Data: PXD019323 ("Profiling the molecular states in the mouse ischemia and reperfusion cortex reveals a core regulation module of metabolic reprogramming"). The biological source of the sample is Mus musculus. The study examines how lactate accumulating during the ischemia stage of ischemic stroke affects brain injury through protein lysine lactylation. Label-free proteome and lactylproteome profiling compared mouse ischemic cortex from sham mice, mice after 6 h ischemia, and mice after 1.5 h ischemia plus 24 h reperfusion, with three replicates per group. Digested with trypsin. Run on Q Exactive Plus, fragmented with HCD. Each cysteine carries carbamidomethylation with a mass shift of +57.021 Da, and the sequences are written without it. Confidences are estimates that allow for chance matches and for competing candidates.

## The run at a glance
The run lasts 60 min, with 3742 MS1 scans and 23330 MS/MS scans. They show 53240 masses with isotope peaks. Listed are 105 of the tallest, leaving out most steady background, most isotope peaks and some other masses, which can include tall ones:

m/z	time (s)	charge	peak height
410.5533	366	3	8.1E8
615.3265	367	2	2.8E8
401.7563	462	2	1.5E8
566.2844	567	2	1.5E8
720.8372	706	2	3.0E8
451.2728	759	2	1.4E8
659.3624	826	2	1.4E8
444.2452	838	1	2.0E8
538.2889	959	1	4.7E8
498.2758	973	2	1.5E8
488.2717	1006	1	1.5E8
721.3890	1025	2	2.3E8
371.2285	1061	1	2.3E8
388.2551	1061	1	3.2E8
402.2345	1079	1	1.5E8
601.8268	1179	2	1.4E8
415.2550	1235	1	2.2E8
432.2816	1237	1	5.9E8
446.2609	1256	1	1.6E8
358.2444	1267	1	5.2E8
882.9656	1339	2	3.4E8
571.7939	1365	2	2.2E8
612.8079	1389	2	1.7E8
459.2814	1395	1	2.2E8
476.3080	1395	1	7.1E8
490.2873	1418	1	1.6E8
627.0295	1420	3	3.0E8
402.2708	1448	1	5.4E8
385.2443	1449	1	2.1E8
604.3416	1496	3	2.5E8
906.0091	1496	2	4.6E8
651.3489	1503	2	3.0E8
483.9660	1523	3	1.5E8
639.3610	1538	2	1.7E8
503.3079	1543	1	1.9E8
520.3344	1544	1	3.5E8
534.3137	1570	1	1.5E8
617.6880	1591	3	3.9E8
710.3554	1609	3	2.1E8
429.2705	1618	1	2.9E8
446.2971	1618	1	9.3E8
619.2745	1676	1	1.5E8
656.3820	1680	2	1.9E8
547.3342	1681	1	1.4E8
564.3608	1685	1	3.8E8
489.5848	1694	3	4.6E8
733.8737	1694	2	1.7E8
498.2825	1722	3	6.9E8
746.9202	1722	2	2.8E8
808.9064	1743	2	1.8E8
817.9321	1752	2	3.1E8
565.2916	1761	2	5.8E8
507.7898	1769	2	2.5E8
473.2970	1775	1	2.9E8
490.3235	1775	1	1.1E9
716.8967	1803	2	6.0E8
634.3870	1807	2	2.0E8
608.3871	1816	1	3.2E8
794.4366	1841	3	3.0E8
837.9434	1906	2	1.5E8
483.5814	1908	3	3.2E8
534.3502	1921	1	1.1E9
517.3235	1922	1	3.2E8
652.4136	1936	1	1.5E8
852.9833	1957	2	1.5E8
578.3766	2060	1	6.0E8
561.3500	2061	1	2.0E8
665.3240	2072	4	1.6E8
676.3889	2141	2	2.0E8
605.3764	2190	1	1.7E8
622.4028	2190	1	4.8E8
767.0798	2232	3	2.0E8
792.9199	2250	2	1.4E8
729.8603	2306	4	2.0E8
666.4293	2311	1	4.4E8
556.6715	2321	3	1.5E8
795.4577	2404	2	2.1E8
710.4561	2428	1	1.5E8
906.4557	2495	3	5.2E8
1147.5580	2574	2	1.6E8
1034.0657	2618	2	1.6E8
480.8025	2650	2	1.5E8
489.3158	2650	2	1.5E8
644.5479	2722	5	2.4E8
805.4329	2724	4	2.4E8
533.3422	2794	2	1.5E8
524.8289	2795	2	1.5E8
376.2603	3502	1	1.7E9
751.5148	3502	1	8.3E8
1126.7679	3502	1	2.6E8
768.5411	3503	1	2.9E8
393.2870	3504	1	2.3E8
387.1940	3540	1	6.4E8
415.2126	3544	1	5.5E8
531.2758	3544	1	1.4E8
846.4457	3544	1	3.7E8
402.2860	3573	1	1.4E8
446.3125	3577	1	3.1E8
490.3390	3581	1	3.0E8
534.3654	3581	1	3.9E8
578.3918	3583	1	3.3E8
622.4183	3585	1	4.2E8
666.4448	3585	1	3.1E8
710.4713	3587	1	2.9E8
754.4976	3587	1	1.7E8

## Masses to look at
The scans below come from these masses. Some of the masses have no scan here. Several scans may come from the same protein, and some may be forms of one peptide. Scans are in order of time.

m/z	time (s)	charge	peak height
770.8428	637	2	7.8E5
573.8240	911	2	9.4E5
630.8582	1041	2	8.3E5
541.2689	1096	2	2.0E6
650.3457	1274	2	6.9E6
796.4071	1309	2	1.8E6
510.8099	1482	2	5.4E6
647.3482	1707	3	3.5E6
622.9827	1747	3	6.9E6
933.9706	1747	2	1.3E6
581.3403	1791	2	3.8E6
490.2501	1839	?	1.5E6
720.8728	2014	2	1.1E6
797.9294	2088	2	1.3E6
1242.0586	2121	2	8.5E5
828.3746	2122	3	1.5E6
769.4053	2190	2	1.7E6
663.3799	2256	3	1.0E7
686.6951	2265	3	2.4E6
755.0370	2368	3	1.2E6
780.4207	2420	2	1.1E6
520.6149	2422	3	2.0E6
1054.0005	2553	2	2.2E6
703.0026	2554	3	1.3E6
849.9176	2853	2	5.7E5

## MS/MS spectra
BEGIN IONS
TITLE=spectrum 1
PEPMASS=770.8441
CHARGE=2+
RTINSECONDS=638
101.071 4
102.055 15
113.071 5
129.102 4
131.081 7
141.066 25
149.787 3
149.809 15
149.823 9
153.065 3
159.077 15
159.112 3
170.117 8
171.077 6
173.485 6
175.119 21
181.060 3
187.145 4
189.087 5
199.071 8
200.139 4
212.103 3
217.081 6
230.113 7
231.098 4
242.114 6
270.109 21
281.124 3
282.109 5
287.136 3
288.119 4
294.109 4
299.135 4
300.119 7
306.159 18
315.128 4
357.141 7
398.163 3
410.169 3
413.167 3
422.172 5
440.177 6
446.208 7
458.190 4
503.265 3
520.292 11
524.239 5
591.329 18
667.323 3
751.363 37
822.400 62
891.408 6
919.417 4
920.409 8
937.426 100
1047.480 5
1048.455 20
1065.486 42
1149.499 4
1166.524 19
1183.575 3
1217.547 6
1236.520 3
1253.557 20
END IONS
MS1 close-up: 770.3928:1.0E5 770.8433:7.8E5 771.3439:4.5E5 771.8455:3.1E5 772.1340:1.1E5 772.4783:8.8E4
Peak labels: Imm-Q 101.071, Imm-E 102.055, a2 131.081, b2-H2O 141.066, b2 159.077, internal ST-H2O 171.077, y1 175.119, internal ST 189.087, internal ES-H2O 199.071, internal TQ-H2O 212.103, internal ES 217.081, internal TQ 230.113, internal TE 231.098, b3-H2O 270.109, b3 288.119, y2 306.159, internal QDA 315.128, b4-H2O 357.141, internal CAK[hydroxyisobutyryl] 446.208, b5-H2O 458.190, y3-NH3 503.265, y3 520.292, y8-H2O(2+) 524.239, y4 591.329, y5 751.363, y6 822.400, y7-H2O 919.417, y7-NH3 920.409, y7 937.426, y8-H2O 1047.480, y8-NH3 1048.455, y8 1065.486, y9-NH3 1149.499, y9 1166.524, y10-NH3 1236.520, y10 1253.557
Leading candidate: GTESTQDACAK[hydroxyisobutyryl]MR [probable, 90%]
From: Ankyrin repeat and sterile alpha motif domain-containing protein 1B (Anks1b, Q8BIZ1) (or a close relative)

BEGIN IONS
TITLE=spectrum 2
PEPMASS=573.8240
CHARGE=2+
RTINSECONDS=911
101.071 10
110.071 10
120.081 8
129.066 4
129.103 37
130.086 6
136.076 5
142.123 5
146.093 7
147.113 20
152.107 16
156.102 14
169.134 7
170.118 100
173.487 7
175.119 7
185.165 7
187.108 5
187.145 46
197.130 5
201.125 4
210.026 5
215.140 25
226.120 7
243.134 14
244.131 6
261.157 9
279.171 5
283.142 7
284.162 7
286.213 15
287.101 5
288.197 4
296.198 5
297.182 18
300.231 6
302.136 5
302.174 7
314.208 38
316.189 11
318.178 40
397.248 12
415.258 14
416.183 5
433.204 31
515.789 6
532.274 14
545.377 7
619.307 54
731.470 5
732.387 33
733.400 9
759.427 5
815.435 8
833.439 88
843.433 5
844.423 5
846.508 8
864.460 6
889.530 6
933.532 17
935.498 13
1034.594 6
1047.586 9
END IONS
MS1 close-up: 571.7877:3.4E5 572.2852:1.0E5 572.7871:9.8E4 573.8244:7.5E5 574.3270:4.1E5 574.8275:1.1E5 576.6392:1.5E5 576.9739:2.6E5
Peak labels: y1-H2O 129.103, y1-NH3 130.086, y1 147.113, internal SV 187.108, internal TI-CO 187.145, internal TI-H2O 197.130, internal IS 201.125, internal TI 215.140, y2-NH3 244.131, y2 261.157, internal TIS-H2O 284.162, a2 286.213, internal DGN 287.101, b2-H2O 296.198, b2-NH3 297.182, internal SVD 302.136, internal TIS 302.174, b2 314.208, internal K[hydroxyisobutyryl]T 316.189, y3 318.178, b3-H2O 397.248, b3 415.258, y4-NH3 416.183, y4 433.204, y5 532.274, y6 619.307, y7 732.387, y8-H2O 815.435, y8 833.439
Leading candidate: VK[hydroxyisobutyryl]TISVDGNK [probable, 90%]
From: Ras-related protein Rab-18 (Rab18, P35293)

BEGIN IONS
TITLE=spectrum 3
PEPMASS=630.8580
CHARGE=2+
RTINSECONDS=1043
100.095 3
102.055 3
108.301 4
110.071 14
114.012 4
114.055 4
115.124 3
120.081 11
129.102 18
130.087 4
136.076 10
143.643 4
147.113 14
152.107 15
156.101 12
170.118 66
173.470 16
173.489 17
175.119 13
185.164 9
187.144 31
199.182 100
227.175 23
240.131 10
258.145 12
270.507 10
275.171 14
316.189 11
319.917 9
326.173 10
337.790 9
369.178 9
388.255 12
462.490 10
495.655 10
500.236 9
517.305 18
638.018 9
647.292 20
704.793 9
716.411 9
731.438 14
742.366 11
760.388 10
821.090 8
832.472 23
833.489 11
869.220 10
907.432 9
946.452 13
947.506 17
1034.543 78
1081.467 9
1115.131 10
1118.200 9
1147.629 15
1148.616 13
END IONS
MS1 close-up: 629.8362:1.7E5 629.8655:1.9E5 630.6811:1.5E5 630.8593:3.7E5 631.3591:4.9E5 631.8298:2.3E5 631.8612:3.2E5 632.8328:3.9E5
Peak labels: Imm-E 102.055, y1-H2O 129.102, y1-NH3 130.087, y1 147.113, a2 199.182, b2 227.175, y2-NH3 258.145, y2 275.171, internal TK[hydroxyisobutyryl] 316.189, y3 388.255, y4 517.305, y5 731.438, y6 832.472, y7 947.506, y8 1034.543, y9 1147.629
Leading candidate: ILSDTK[hydroxyisobutyryl]ELQK [probable, 90%]
From: Coiled-coil domain-containing protein 22 (Ccdc22, Q9JIG7)

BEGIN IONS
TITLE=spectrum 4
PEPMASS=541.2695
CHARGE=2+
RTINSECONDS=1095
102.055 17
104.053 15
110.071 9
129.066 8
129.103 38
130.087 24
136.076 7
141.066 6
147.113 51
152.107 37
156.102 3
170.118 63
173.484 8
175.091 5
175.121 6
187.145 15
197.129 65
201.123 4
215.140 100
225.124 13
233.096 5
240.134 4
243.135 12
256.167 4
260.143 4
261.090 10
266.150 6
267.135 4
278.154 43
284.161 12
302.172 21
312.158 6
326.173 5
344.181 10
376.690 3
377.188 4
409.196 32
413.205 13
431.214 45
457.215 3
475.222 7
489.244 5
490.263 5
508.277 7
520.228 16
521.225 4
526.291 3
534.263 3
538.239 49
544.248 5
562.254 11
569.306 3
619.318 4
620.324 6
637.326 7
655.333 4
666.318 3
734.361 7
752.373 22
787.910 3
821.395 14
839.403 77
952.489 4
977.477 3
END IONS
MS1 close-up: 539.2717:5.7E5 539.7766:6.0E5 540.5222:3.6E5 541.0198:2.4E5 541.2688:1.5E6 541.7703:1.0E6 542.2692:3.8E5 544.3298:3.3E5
Peak labels: a1 102.055, Imm-M 104.053, y1-H2O 129.103, y1-NH3 130.087, y1 147.113, internal LS 201.123, a2 215.140, b2-H2O 225.124, internal EM-CO 233.096, b2 243.135, y2-H2O 260.143, internal EM 261.090, y2 278.154, a3 302.172, b3-H2O 312.158, internal K[hydroxyisobutyryl]E-H2O 326.173, internal K[hydroxyisobutyryl]E 344.181, y5(2+) 376.690, y3 409.196, internal SK[hydroxyisobutyryl]E-H2O 413.205, internal SK[hydroxyisobutyryl]E 431.214, internal K[hydroxyisobutyryl]EM-H2O 457.215, internal K[hydroxyisobutyryl]EM 475.222, y4-H2O 520.228, b4-H2O 526.291, y4 538.239, internal SK[hydroxyisobutyryl]EM 562.254, b5-H2O 655.333, y5-H2O 734.361, y5 752.373, y6-H2O 821.395, y6 839.403, y7 952.489
Leading candidate: ELSK[hydroxyisobutyryl]EMMK [probable, 90%]
From: Charged multivesicular body protein 3 (Chmp3, Q9CQ10)

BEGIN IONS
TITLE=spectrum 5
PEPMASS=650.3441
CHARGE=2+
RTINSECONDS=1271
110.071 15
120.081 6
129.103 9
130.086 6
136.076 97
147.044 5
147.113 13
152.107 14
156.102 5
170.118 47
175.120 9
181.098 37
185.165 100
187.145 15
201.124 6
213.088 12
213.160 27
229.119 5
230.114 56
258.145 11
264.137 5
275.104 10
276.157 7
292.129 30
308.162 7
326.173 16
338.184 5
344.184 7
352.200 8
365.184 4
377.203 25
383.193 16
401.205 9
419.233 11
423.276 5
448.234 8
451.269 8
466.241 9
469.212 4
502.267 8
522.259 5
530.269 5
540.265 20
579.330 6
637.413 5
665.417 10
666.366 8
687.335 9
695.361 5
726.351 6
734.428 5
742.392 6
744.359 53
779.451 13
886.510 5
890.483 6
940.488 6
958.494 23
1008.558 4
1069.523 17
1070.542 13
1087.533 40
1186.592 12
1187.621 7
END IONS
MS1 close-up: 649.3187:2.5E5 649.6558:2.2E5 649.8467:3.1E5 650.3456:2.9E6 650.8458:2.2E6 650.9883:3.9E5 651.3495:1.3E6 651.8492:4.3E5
Peak labels: Imm-F 120.081, y1-H2O 129.103, y1-NH3 130.086, Imm-Y 136.076, y1 147.113, a2 185.165, internal VE-CO 201.124, b2 213.160, internal VE 229.119, y2-H2O 258.145, y2 276.157, internal EK[hydroxyisobutyryl]-H2O 326.173, internal EK[hydroxyisobutyryl] 344.184, y3 377.203, internal EK[hydroxyisobutyryl]G-H2O 383.193, internal EK[hydroxyisobutyryl]G 401.205, internal K[hydroxyisobutyryl]GF 419.233, internal GFYT 469.212, y4-H2O 522.259, y4 540.265, y5 687.335, y6-H2O 726.351, y6 744.359, y7-H2O 940.488, y7 958.494, y8-H2O 1069.523, y8 1087.533, y9 1186.592
Leading candidate: IVEK[hydroxyisobutyryl]GFYTEK [probable, 90%]
From: Calcium/calmodulin-dependent protein kinase type 1D (Camk1d, Q8BW96)

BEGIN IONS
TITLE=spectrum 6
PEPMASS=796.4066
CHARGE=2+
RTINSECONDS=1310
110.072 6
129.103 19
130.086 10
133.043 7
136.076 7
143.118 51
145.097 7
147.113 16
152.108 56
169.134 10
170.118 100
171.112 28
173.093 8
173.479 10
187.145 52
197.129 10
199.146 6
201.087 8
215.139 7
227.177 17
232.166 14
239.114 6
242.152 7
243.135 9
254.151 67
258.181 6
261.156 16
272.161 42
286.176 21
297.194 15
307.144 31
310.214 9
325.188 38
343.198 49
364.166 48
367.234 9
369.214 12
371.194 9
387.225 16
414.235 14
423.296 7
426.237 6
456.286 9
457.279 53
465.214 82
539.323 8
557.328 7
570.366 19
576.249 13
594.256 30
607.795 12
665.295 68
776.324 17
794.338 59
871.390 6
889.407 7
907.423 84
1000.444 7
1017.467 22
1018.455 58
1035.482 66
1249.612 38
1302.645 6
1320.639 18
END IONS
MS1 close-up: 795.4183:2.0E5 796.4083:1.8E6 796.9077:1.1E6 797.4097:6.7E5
Peak labels: y1-H2O 129.103, y1-NH3 130.086, Imm-C(cam) 133.043, a2 143.118, internal TA-CO 145.097, y1 147.113, b2 171.112, internal TA 173.093, internal LT-CO 187.145, internal LT-H2O 197.129, internal EA 201.087, internal LT 215.139, internal QL 242.152, internal LE 243.135, b3-H2O 254.151, internal AK[hydroxyisobutyryl]-CO 258.181, b3 272.161, internal AK[hydroxyisobutyryl] 286.176, y2 307.144, b4-H2O 325.188, b4 343.198, y3 364.166, internal TAK[hydroxyisobutyryl]-H2O 369.214, internal QLE 371.194, internal TAK[hydroxyisobutyryl] 387.225, internal AK[hydroxyisobutyryl]Q 414.235, internal K[hydroxyisobutyryl]QL 456.286, y4 465.214, b5-H2O 539.323, b5 557.328, y5-H2O 576.249, y5 594.256, y6 665.295, y7-H2O 776.324, y7 794.338, y8-H2O 889.407, y8 907.423, y9-H2O 1017.467, y9-NH3 1018.455, y9 1035.482, y10 1249.612, y11-H2O 1302.645, y11 1320.639
Leading candidate: GLTAK[hydroxyisobutyryl]QLEAETGCK [probable, 90%]
From: KH domain-containing RNA-binding protein QKI (Qki, Q9QYS9)

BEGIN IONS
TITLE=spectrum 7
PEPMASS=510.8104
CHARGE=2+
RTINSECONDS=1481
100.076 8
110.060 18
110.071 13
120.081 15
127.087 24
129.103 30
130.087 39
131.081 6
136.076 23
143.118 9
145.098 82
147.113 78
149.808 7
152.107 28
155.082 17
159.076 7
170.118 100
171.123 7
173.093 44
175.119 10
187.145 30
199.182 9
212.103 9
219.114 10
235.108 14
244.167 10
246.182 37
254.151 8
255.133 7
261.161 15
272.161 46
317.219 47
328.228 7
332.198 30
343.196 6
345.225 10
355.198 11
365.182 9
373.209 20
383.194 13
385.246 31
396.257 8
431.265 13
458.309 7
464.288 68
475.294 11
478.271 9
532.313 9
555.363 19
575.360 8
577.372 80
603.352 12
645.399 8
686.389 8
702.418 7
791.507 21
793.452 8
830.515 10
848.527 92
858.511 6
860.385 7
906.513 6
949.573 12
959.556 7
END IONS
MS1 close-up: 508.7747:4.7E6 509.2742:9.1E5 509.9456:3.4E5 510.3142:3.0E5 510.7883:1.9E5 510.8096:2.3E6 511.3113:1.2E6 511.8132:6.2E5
Peak labels: Imm-F 120.081, y1-H2O 129.103, y1-NH3 130.087, internal TG-CO 131.081, a2 145.098, y1 147.113, b2-H2O 155.082, internal TG 159.076, b2 173.093, b3-H2O 212.103, internal FA 219.114, internal GK[hydroxyisobutyryl]-CO 244.167, y2 246.182, internal LF 261.161, internal GK[hydroxyisobutyryl] 272.161, y3 317.219, internal LFA 332.198, internal TGK[hydroxyisobutyryl]-H2O 355.198, internal TGK[hydroxyisobutyryl] 373.209, internal GK[hydroxyisobutyryl]L 385.246, y6(2+) 396.257, internal LFAV 431.265, y4 464.288, y8(2+) 475.294, internal GK[hydroxyisobutyryl]LF 532.313, y5 577.372, b6-H2O 686.389, y6 791.507, y7 848.527, y8 949.573
Leading candidate: ATGK[hydroxyisobutyryl]LFAVK [probable, 90%]
From: Calcium/calmodulin-dependent protein kinase type 1D (Camk1d, Q8BW96)

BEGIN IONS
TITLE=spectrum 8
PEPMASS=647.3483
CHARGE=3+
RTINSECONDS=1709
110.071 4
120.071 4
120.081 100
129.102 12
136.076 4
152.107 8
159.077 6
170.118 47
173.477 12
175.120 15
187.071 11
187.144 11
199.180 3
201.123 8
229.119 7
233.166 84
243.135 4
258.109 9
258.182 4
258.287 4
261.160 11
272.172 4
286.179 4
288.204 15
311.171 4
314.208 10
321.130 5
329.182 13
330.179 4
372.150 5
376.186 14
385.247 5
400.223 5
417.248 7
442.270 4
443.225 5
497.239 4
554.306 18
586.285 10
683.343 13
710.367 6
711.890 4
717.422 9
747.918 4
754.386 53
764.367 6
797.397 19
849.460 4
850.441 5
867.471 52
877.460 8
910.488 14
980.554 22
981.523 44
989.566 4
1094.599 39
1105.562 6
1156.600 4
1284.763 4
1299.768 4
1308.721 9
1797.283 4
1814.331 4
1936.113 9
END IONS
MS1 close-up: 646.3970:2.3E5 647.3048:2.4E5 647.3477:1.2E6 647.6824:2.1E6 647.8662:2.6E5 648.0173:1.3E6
Peak labels: Imm-H 110.071, Imm-F 120.081, internal DA-CO 159.077, y1 175.120, internal DA 187.071, internal ID-CO 201.123, internal ID 229.119, a2 233.166, internal EI 243.135, internal DAA 258.109, b2 261.160, y2 288.204, internal NK[hydroxyisobutyryl] 329.182, internal DAAN 372.150, b3 376.186, y3-NH3 400.223, y3 417.248, internal K[hydroxyisobutyryl]NI 442.270, internal NK[hydroxyisobutyryl]N 443.225, y4 554.306, y5 683.343, y11(2+) 711.890, y6 754.386, y7-H2O 849.460, y7-NH3 850.441, y7 867.471, y8 980.554, y9 1094.599, y10 1308.721
Leading candidate: FIDAANK[hydroxyisobutyryl]NIIAEHEIR [probable, 90%]
From: Ankyrin repeat and sterile alpha motif domain-containing protein 1B (Anks1b, Q8BIZ1)

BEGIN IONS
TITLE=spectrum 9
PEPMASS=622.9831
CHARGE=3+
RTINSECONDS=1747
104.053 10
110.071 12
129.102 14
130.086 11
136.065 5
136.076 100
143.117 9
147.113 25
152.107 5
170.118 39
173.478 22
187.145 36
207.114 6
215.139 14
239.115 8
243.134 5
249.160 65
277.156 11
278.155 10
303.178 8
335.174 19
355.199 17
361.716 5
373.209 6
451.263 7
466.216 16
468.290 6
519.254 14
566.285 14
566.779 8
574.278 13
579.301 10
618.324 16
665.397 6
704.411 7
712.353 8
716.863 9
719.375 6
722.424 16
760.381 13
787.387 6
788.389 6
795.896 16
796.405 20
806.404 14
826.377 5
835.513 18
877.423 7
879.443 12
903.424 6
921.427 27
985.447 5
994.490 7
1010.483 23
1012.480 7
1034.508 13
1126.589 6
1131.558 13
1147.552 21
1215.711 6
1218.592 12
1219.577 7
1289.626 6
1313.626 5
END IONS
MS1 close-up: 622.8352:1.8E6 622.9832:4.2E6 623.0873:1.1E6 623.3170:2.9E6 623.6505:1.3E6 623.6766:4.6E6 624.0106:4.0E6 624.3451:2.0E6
Peak labels: Imm-M 104.053, Imm-H 110.071, y1-H2O 129.102, y1-NH3 130.086, Imm-Y 136.076, y1 147.113, a2 249.160, b2 277.156, y2 278.155, y3 335.174, internal ASK[hydroxyisobutyryl]-H2O 355.199, internal ASK[hydroxyisobutyryl] 373.209, y4 466.216, y10(2+) 574.278, y5 579.301, y12(2+) 716.863, y13(2+) 760.381, y14-NH3(2+) 787.387, y14(2+) 795.896, y14(2+) isotope 796.405, y15(2+) 877.423, y8 879.443, y9 1010.483, y10 1147.552, y11 1218.592
Leading candidate: LYASK[hydroxyisobutyryl]AHMNSVLMGMK [probable, 90%]
From: Charged multivesicular body protein 3 (Chmp3, Q9CQ10)

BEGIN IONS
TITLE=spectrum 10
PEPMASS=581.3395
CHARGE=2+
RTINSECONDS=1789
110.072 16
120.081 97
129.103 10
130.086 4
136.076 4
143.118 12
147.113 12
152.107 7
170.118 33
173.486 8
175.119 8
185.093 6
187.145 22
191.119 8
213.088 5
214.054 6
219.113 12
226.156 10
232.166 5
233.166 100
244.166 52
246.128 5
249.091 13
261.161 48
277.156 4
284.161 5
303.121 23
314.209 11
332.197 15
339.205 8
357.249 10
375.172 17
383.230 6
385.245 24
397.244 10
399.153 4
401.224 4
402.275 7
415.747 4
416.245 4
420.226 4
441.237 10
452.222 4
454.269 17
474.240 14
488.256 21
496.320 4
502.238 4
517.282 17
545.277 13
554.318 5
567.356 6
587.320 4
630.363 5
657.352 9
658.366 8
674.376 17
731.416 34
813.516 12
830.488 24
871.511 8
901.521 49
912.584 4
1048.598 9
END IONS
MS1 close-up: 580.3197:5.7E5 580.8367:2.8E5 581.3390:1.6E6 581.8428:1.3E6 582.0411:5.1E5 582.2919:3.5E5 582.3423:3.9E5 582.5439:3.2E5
Peak labels: Imm-F 120.081, y1-H2O 129.103, y1-NH3 130.086, y1 147.113, internal FA-CO 191.119, internal FA 219.113, y2-H2O 226.156, a2 233.166, y2 244.166, b2 261.161, internal VK[hydroxyisobutyryl] 314.209, b3 332.197, y3 357.249, internal K[hydroxyisobutyryl]C 375.172, internal AVK[hydroxyisobutyryl] 385.245, y6(2+) 415.747, y6(2+) isotope 416.245, internal VK[hydroxyisobutyryl]C 474.240, internal K[hydroxyisobutyryl]CI 488.256, y4 517.282, internal AVK[hydroxyisobutyryl]C 545.277, y5 731.416, y6 830.488, y7 901.521, y8 1048.598
Leading candidate: LFAVK[hydroxyisobutyryl]CIPK [probable, 90%]
From: Calcium/calmodulin-dependent protein kinase type 1D (Camk1d, Q8BW96)

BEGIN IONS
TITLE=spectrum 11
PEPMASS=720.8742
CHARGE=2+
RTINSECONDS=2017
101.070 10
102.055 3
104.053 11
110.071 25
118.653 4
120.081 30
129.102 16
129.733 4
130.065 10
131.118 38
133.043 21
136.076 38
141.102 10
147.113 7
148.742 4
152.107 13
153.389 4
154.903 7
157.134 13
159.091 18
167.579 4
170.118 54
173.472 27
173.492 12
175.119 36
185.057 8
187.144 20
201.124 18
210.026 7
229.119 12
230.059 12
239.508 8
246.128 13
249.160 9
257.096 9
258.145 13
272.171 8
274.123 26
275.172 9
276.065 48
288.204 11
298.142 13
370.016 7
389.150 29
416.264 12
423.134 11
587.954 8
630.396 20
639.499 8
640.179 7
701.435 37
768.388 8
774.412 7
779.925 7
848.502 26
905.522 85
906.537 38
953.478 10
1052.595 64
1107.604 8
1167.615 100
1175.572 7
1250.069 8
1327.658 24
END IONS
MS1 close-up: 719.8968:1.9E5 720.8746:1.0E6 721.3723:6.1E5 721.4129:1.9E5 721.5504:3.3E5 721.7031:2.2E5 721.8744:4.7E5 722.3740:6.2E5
Peak labels: Imm-Q 101.070, Imm-F 120.081, Imm-C(cam) 133.043, y1 175.119, a2 246.128, b2 274.123, internal CD 276.065, y2 288.204, b3 389.150, y3 416.264, internal CDF 423.134, y4 630.396, y5 701.435, y6 848.502, y7 905.522, y8 1052.595, y9 1167.615, y10 1327.658
Leading candidate: ICDFGFAK[hydroxyisobutyryl]QLR [probable, 90%]
From: Ribosomal protein S6 kinase alpha-6 (Rps6ka6, Q7TPS0) (or a close relative)

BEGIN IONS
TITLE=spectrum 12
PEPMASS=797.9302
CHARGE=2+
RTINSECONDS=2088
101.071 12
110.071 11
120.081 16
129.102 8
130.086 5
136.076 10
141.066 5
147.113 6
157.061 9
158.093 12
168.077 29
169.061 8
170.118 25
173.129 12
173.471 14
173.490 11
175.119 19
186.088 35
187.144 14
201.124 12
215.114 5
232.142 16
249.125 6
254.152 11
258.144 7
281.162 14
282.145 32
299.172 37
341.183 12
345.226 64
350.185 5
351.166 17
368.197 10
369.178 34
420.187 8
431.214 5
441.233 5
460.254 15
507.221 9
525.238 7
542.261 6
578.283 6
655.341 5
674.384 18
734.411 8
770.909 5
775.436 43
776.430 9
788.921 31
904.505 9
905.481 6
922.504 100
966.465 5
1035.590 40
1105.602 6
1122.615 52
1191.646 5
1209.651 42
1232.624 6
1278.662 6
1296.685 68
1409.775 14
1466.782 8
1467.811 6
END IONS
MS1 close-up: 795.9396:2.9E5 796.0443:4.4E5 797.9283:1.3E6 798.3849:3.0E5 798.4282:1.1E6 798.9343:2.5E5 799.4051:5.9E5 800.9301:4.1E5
Peak labels: a1 101.071, Imm-F 120.081, a2 158.093, b2-H2O 168.077, b2-NH3 169.061, internal LS-CO 173.129, y1 175.119, b2 186.088, internal LS 201.124, y2-NH3 215.114, y2 232.142, internal FT 249.125, internal GLS 258.144, b3-H2O 281.162, b3-NH3 282.145, b3 299.172, y3 345.226, b4-H2O 368.197, b4-NH3 369.178, internal TK[hydroxyisobutyryl]D 431.214, y4 460.254, b6-H2O 542.261, internal FTK[hydroxyisobutyryl]D 578.283, b7-H2O 655.341, y5 674.384, y6 775.436, prec-H2O(2+) 788.921, y7-NH3 905.481, y7 922.504, y8 1035.590, y9-NH3 1105.602, y9 1122.615, y10-H2O 1191.646, y10 1209.651, b11-H2O 1232.624, y11-H2O 1278.662, y11 1296.685, y12 1409.775, y13 1466.782
Leading candidate: QGLSSSIFTK[hydroxyisobutyryl]DLGR [probable, 90%]
From: Alpha-aminoadipic semialdehyde dehydrogenase (Aldh7a1, Q9DBF1)

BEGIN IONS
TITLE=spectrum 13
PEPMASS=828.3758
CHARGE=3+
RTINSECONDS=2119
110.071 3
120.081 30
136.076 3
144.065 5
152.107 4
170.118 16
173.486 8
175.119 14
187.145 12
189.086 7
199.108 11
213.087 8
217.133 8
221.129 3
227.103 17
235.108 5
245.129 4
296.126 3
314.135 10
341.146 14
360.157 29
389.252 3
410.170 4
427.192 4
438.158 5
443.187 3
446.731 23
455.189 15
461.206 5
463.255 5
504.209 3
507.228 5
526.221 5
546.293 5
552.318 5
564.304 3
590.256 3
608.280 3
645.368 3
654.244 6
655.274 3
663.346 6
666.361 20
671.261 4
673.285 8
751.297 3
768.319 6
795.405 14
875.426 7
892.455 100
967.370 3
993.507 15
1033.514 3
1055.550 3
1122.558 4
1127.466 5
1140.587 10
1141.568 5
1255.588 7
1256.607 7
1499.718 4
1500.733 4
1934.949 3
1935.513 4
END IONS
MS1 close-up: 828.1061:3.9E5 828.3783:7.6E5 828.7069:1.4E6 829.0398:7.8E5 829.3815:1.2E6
Peak labels: Imm-F 120.081, Imm-Y 136.076, y1 175.119, a2 189.086, internal TP 199.108, internal PD 213.087, internal PF-CO 217.133, internal PE 227.103, internal PF 245.129, b3-H2O 296.126, b3 314.135, internal PEN 341.146, internal PFD 360.157, y2 389.252, internal FDF 410.170, y6(2+) 446.731, internal PENN 455.189, internal DTPF 461.206, internal PENY 504.209, internal PFDF 507.228, y3 552.318, b6-NH3 654.244, y4 666.361, b6 671.261, internal PDTPFD 673.285, b7-NH3 751.297, b7 768.319, y5 795.405, y6-NH3 875.426, y6 892.455, b9-NH3 967.370, y7 993.507, y8-H2O 1122.558, y8 1140.587, y9 1255.588, y11 1499.718, y11 isotope 1500.733
Leading candidate: DTPENNPDTPFDFTPENYK[hydroxyisobutyryl]R [probable, 90%]
From: NADH dehydrogenase [ubiquinone] flavoprotein 2, mitochondrial (Ndufv2, Q9D6J6)

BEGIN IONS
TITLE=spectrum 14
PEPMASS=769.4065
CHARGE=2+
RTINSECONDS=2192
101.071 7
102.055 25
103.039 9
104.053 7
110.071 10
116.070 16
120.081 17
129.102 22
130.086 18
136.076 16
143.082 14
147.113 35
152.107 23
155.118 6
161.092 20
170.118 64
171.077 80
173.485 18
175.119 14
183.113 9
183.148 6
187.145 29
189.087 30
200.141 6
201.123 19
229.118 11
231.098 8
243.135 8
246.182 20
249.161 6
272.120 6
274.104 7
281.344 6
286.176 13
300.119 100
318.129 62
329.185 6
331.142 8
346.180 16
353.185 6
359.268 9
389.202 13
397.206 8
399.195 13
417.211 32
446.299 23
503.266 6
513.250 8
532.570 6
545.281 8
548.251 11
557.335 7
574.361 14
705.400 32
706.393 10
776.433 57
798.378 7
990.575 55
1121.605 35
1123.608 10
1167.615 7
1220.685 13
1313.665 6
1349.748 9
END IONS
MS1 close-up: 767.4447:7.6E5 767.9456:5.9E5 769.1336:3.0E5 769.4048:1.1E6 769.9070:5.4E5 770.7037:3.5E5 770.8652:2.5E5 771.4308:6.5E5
Peak labels: Imm-Q 101.071, Imm-E 102.055, Imm-M 104.053, y1-H2O 129.102, y1-NH3 130.086, y1 147.113, a2 161.092, b2-H2O 171.077, internal SL-H2O 183.113, b2 189.087, internal SL 201.123, internal EV 229.118, internal TE 231.098, y2 246.182, internal K[hydroxyisobutyryl]A 286.176, b3-H2O 300.119, b3 318.129, internal QSL 329.185, internal MK[hydroxyisobutyryl] 346.180, y3 359.268, b4-H2O 399.195, b7(2+) 417.211, y4 446.299, internal K[hydroxyisobutyryl]AMQ 545.281, y5-NH3 557.335, y5 574.361, y6 705.400, y7 776.433, y8 990.575, y9 1121.605, y10 1220.685
Leading candidate: STEVMK[hydroxyisobutyryl]AMQSLVK [probable, 90%]
From: Charged multivesicular body protein 3 (Chmp3, Q9CQ10)

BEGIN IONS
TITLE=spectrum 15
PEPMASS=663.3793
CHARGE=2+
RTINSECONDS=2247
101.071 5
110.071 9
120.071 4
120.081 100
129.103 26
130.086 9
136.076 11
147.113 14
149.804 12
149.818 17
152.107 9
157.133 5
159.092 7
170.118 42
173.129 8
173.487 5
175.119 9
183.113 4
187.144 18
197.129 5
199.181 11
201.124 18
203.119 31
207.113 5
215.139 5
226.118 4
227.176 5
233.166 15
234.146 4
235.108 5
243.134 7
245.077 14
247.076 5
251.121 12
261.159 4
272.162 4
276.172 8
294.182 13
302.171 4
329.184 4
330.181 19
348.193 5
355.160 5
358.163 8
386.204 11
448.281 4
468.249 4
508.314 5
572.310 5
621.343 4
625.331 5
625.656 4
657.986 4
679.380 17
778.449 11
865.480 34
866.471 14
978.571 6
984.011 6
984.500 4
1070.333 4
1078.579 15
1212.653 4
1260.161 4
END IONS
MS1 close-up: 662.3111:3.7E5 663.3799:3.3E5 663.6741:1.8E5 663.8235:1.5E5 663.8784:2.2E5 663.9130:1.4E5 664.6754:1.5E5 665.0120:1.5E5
Peak labels: Imm-F 120.081, y1-H2O 129.103, y1-NH3 130.086, y1 147.113, a2 173.129, b2-H2O 183.113, b2 201.124, y2-H2O 276.172, y2 294.182, b3-H2O 330.181, b3 348.193, internal GNK[hydroxyisobutyryl] 386.204, y3 508.314, y5 679.380, y6 778.449, y7 865.480, y8 978.571
Leading candidate: LSFISVGNK[hydroxyisobutyryl]FK [probable, 90%]
From: Unconventional myosin-VI (Myo6, Q64331)

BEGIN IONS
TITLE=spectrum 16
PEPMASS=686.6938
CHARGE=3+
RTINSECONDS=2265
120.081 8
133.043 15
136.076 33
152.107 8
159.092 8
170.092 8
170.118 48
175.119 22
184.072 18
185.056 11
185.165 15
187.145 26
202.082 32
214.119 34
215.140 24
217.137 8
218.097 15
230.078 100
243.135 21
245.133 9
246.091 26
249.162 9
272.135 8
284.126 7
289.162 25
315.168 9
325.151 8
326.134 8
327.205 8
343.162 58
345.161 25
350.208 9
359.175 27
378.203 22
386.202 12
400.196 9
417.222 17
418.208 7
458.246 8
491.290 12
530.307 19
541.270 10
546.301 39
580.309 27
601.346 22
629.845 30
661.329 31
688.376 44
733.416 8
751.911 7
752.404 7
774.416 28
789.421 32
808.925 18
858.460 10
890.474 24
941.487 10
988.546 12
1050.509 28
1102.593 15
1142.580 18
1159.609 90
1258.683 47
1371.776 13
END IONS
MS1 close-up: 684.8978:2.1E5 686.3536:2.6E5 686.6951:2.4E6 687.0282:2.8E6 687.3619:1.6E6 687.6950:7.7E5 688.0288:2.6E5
Peak labels: y1 175.119, a2 202.082, internal VN 214.119, internal ML-CO 217.137, internal NM-CO 218.097, b2 230.078, internal ML 245.133, internal NM 246.091, y2-NH3 272.135, y2 289.162, a3 315.168, b3-H2O 325.151, b3-NH3 326.134, internal IVN 327.205, b3 343.162, internal VNM 345.161, internal NML 359.175, internal GNK[hydroxyisobutyryl] 386.202, y3-H2O 400.196, y3 418.208, internal IVNM 458.246, y4 546.301, y9(2+) 580.309, y10(2+) 629.845, y5 661.329, y12(2+) 751.911, y6 774.416, y13(2+) 808.925, y14(2+) 858.460, y7 988.546, y8 1102.593, y9-NH3 1142.580, y9 1159.609, y10 1258.683, y11 1371.776
Leading candidate: NDIVNMLVGNK[hydroxyisobutyryl]IDKENR [probable, 90%]
From: Ras-related protein Rab-18 (Rab18, P35293)

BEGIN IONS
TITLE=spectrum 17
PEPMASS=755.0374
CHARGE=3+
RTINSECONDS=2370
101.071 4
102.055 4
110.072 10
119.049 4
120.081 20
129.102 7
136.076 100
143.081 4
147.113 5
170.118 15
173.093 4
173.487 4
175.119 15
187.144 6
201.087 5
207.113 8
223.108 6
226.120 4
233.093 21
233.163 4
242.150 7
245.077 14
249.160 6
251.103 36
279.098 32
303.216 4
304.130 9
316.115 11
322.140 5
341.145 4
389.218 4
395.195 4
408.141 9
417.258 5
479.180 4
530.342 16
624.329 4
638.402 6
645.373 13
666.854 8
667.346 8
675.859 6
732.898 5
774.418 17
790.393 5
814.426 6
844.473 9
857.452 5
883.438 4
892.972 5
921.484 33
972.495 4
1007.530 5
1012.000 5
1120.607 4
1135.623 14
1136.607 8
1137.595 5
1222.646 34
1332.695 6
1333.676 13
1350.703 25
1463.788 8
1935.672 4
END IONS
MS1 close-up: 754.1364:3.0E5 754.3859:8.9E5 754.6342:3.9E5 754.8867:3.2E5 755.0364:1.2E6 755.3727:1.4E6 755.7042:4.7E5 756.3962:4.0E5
Peak labels: Imm-Q 101.071, Imm-E 102.055, Imm-F 120.081, Imm-Y 136.076, internal AA 143.081, internal EA-CO 173.093, y1 175.119, internal EA 201.087, internal IQ 242.150, internal DE 245.077, a2 251.103, b2 279.098, y2 303.216, internal ASY-H2O 304.130, internal DEA 316.115, internal ASY 322.140, b3 408.141, y3 417.258, b4 479.180, y4 530.342, y5 645.373, y10-H2O(2+) 666.854, y10-NH3(2+) 667.346, y10(2+) 675.859, y6 774.418, y13(2+) 857.452, y14(2+) 892.972, y7 921.484, y8 1135.623, y9 1222.646, y10-H2O 1332.695, y10-NH3 1333.676, y10 1350.703, y11 1463.788
Leading candidate: YDEAASYIQSK[hydroxyisobutyryl]FEDLNKR [probable, 90%]
From: Guanine nucleotide-binding protein G(i) subunit alpha-2 (Gnai2, P08752)

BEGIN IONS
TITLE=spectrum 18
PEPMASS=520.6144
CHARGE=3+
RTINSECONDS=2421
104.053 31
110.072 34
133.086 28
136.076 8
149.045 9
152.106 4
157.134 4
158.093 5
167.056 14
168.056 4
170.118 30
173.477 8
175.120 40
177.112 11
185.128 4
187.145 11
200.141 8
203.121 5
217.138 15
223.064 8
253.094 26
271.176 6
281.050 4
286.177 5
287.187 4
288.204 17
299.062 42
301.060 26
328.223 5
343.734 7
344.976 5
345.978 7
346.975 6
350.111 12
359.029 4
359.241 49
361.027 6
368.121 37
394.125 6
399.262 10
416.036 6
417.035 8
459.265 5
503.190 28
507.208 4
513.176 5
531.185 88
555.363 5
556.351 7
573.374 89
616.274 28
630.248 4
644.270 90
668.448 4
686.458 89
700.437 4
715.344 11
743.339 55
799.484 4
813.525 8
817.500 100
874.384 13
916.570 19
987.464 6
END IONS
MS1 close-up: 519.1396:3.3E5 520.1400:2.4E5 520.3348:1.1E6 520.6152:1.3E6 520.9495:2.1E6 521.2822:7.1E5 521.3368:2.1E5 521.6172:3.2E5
Peak labels: Imm-M 104.053, Imm-H 110.072, Imm-Y 136.076, internal AI-CO 157.134, y1-NH3 158.093, y1 175.120, internal AI 185.128, b2 253.094, y2-NH3 271.176, internal K[hydroxyisobutyryl]A 286.177, y4(2+) 287.187, y2 288.204, internal LK[hydroxyisobutyryl] 328.223, y5(2+) 343.734, b3-H2O 350.111, y3 359.241, b3 368.121, internal DDY 394.125, internal LK[hydroxyisobutyryl]A 399.262, internal MLK[hydroxyisobutyryl] 459.265, a4 503.190, internal DDYL 507.208, b4-H2O 513.176, b4 531.185, y4-H2O 555.363, y4-NH3 556.351, y4 573.374, a5 616.274, b5 644.270, y5 686.458, a6 715.344, b6 743.339, y6 817.500, b7 874.384, y7 916.570, b8 987.464
Leading candidate: HDDYLVMLK[hydroxyisobutyryl]AIR [probable, 90%]
From: RNA transcription, translation and transport factor protein (RTRAF, Q9CQE8)

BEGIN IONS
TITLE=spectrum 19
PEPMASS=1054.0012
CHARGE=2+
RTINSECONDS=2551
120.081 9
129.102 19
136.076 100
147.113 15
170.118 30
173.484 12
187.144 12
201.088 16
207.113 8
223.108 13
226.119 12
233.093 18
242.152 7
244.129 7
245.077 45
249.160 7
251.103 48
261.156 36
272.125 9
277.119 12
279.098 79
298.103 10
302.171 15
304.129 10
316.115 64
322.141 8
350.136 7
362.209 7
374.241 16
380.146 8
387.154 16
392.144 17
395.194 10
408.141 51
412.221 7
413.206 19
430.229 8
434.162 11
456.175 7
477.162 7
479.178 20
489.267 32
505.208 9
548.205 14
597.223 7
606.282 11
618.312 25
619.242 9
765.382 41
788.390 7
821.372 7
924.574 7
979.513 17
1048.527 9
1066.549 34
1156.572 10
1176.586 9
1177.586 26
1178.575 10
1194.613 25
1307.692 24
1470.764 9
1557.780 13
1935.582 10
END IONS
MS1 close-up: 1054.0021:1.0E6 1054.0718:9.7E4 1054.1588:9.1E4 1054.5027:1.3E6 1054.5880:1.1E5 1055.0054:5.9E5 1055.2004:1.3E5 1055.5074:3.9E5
Compared with scan 17, this peptide measures about 156.10 Da lighter. The peaks in common include scan 17's b2, b3 and b4. Shifted by that mass: that scan's y2 to 147.113 (y1 here), y3 to 261.156 (y2 here), y4 to 374.241 (y3 here), y5 to 489.267 (y4 here), y6 to 618.312 (y5 here).
Peak labels: Imm-F 120.081, y1-H2O 129.102, Imm-Y 136.076, y1 147.113, internal EA 201.088, internal IQ 242.152, y2-NH3 244.129, internal DE 245.077, a2 251.103, y2 261.156, internal EAA 272.125, internal FE 277.119, b2 279.098, internal DEA-H2O 298.103, internal SK[hydroxyisobutyryl] 302.171, internal ASY-H2O 304.129, internal DEA 316.115, internal ASY 322.141, internal K[hydroxyisobutyryl]F 362.209, y3 374.241, a3 380.146, internal DEAA 387.154, internal FED 392.144, b3 408.141, internal QSK[hydroxyisobutyryl]-H2O 412.221, internal QSK[hydroxyisobutyryl] 430.229, b4 479.178, y4 489.267, internal K[hydroxyisobutyryl]FED 606.282, y5 618.312, b6-H2O 619.242, y6 765.382, y7 979.513, y8-H2O 1048.527, y8 1066.549, y9-H2O 1176.586, y9-NH3 1177.586, y9 1194.613, y10 1307.692, y11 1470.764, y12 1557.780
Leading candidate: YDEAASYIQSK[hydroxyisobutyryl]FEDLNK [probable, 90%]
From: Guanine nucleotide-binding protein G(i) subunit alpha-2 (Gnai2, P08752)

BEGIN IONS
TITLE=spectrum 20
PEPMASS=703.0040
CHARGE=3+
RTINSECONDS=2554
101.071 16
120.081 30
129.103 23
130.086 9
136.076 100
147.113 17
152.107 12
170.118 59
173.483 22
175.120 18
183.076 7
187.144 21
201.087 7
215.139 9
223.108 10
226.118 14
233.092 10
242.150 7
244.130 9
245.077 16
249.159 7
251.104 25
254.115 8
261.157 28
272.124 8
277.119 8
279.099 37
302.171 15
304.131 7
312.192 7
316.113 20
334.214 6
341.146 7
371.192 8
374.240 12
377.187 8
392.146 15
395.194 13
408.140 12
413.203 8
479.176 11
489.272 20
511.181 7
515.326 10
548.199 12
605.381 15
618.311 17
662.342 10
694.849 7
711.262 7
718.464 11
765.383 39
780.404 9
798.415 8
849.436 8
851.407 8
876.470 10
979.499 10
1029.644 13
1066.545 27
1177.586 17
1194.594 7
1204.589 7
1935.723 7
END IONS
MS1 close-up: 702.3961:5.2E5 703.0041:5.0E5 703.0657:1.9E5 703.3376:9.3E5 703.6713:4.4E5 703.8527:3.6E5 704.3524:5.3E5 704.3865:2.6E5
Same neutral mass as scan 19, in a different charge state and at about the same time. The peaks in common include scan 19's y2, y3, y4, y5, y6, y7, y8 and y9.
Peak labels: Imm-Q 101.071, Imm-F 120.081, y1-H2O 129.103, y1-NH3 130.086, Imm-Y 136.076, y1 147.113, internal EA-H2O 183.076, internal EA 201.087, internal IQ 242.150, y2-NH3 244.130, internal DE 245.077, a2 251.104, internal EAA-H2O 254.115, y2 261.157, internal EAA 272.124, internal FE 277.119, b2 279.099, internal SK[hydroxyisobutyryl] 302.171, internal DEA 316.113, y3 374.240, internal FED 392.146, b3 408.140, b4 479.176, y4 489.272, y5 618.311, y6 765.383, y7 979.499, y8 1066.545, y9-NH3 1177.586, y9 1194.594
Leading candidate: YDEAASYIQSK[hydroxyisobutyryl]FEDLNK [probable, 90%]
From: Guanine nucleotide-binding protein G(i) subunit alpha-2 (Gnai2, P08752)

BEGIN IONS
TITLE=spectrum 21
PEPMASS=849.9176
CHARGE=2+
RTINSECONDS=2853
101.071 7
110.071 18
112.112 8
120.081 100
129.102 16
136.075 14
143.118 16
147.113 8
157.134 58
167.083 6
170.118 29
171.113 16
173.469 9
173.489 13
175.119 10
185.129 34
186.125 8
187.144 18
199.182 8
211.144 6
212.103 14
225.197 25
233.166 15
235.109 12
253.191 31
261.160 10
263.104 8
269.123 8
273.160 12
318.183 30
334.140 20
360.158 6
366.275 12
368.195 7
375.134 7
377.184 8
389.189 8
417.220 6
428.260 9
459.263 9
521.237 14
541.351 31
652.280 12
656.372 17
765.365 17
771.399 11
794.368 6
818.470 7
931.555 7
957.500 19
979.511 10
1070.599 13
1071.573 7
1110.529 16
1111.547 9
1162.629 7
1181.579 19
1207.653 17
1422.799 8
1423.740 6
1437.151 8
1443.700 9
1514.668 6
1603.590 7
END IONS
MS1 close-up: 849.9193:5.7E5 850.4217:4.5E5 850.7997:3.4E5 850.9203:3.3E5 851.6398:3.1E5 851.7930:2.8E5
Peak labels: Imm-Q 101.071, Imm-F 120.081, y1-H2O 129.102, y1 147.113, a2 157.134, b2 185.129, internal ADF 334.140, internal LMD 360.158, internal MDQ 375.134, y3-NH3 389.189, internal AMK[hydroxyisobutyryl] 417.220, internal MK[hydroxyisobutyryl]L 459.263, y4 521.237, y5 652.280, y6 765.365, y7 979.511, y8 1110.529, y9 1181.579
Leading candidate: AIADFAMK[hydroxyisobutyryl]LMDQMK [probable, 90%]
From: Adenylate cyclase type 5 (Adcy5, P84309)

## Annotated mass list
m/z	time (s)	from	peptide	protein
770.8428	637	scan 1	GTESTQDACAK[hydroxyisobutyryl]MR	Anks1b (or a close relative)
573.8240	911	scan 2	VK[hydroxyisobutyryl]TISVDGNK	Rab18
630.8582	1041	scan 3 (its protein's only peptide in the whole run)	ILSDTK[hydroxyisobutyryl]ELQK	Ccdc22 (rests on one peptide)
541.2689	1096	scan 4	ELSK[hydroxyisobutyryl]EMMK	Chmp3
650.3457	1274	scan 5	IVEK[hydroxyisobutyryl]GFYTEK	Camk1d
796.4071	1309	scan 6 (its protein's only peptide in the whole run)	GLTAK[hydroxyisobutyryl]QLEAETGCK	Qki (rests on one peptide)
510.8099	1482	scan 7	ATGK[hydroxyisobutyryl]LFAVK	Camk1d
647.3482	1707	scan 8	FIDAANK[hydroxyisobutyryl]NIIAEHEIR	Anks1b
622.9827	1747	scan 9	LYASK[hydroxyisobutyryl]AHMNSVLMGMK	Chmp3
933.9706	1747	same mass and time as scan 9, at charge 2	LYASK[hydroxyisobutyryl]AHMNSVLMGMK	Chmp3
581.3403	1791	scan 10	LFAVK[hydroxyisobutyryl]CIPK	Camk1d
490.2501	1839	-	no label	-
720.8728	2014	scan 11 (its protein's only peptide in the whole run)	ICDFGFAK[hydroxyisobutyryl]QLR	Rps6ka6 (or a close relative) (rests on one peptide)
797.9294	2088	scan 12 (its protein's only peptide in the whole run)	QGLSSSIFTK[hydroxyisobutyryl]DLGR	Aldh7a1 (rests on one peptide)
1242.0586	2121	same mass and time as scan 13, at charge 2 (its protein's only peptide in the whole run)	DTPENNPDTPFDFTPENYK[hydroxyisobutyryl]R	Ndufv2 (rests on one peptide)
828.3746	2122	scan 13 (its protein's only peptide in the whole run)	DTPENNPDTPFDFTPENYK[hydroxyisobutyryl]R	Ndufv2 (rests on one peptide)
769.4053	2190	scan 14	STEVMK[hydroxyisobutyryl]AMQSLVK	Chmp3
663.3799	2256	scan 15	LSFISVGNK[hydroxyisobutyryl]FK	Myo6
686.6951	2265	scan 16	NDIVNMLVGNK[hydroxyisobutyryl]IDKENR	Rab18
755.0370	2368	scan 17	YDEAASYIQSK[hydroxyisobutyryl]FEDLNKR	Gnai2
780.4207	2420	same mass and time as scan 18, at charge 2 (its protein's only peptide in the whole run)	HDDYLVMLK[hydroxyisobutyryl]AIR	RTRAF (rests on one peptide)
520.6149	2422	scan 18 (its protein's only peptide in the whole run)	HDDYLVMLK[hydroxyisobutyryl]AIR	RTRAF (rests on one peptide)
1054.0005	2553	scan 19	YDEAASYIQSK[hydroxyisobutyryl]FEDLNK	Gnai2
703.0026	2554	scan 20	YDEAASYIQSK[hydroxyisobutyryl]FEDLNK	Gnai2
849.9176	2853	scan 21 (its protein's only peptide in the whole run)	AIADFAMK[hydroxyisobutyryl]LMDQMK	Adcy5 (rests on one peptide)

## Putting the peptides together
- Scans 1 and 8: 2 peptides of Ankyrin repeat and sterile alpha motif domain-containing protein 1B (Anks1b, Q8BIZ1). These scans cover residues 1076-1088 and 1115-1130 of its 1259 residues. 1 of the peptides could also come from a close relative.
- Scans 2 and 16: 2 peptides of Ras-related protein Rab-18 (Rab18, P35293). These scans cover residues 47-56 and 113-129 of its 206 residues.
- Scans 4, 9 and 14: 3 peptides of Charged multivesicular body protein 3 (Chmp3, Q9CQ10). These scans cover residues 77-92, 107-119 and 129-136 of its 224 residues.
- Scans 5, 7 and 10: 3 peptides of Calcium/calmodulin-dependent protein kinase type 1D (Camk1d, Q8BW96). These scans cover residues 44-56 and 110-119 of its 385 residues.
- Scans 17, 19 and 20: 2 peptides of Guanine nucleotide-binding protein G(i) subunit alpha-2 (Gnai2, P08752). These scans cover residues 297-314 of its 355 residues.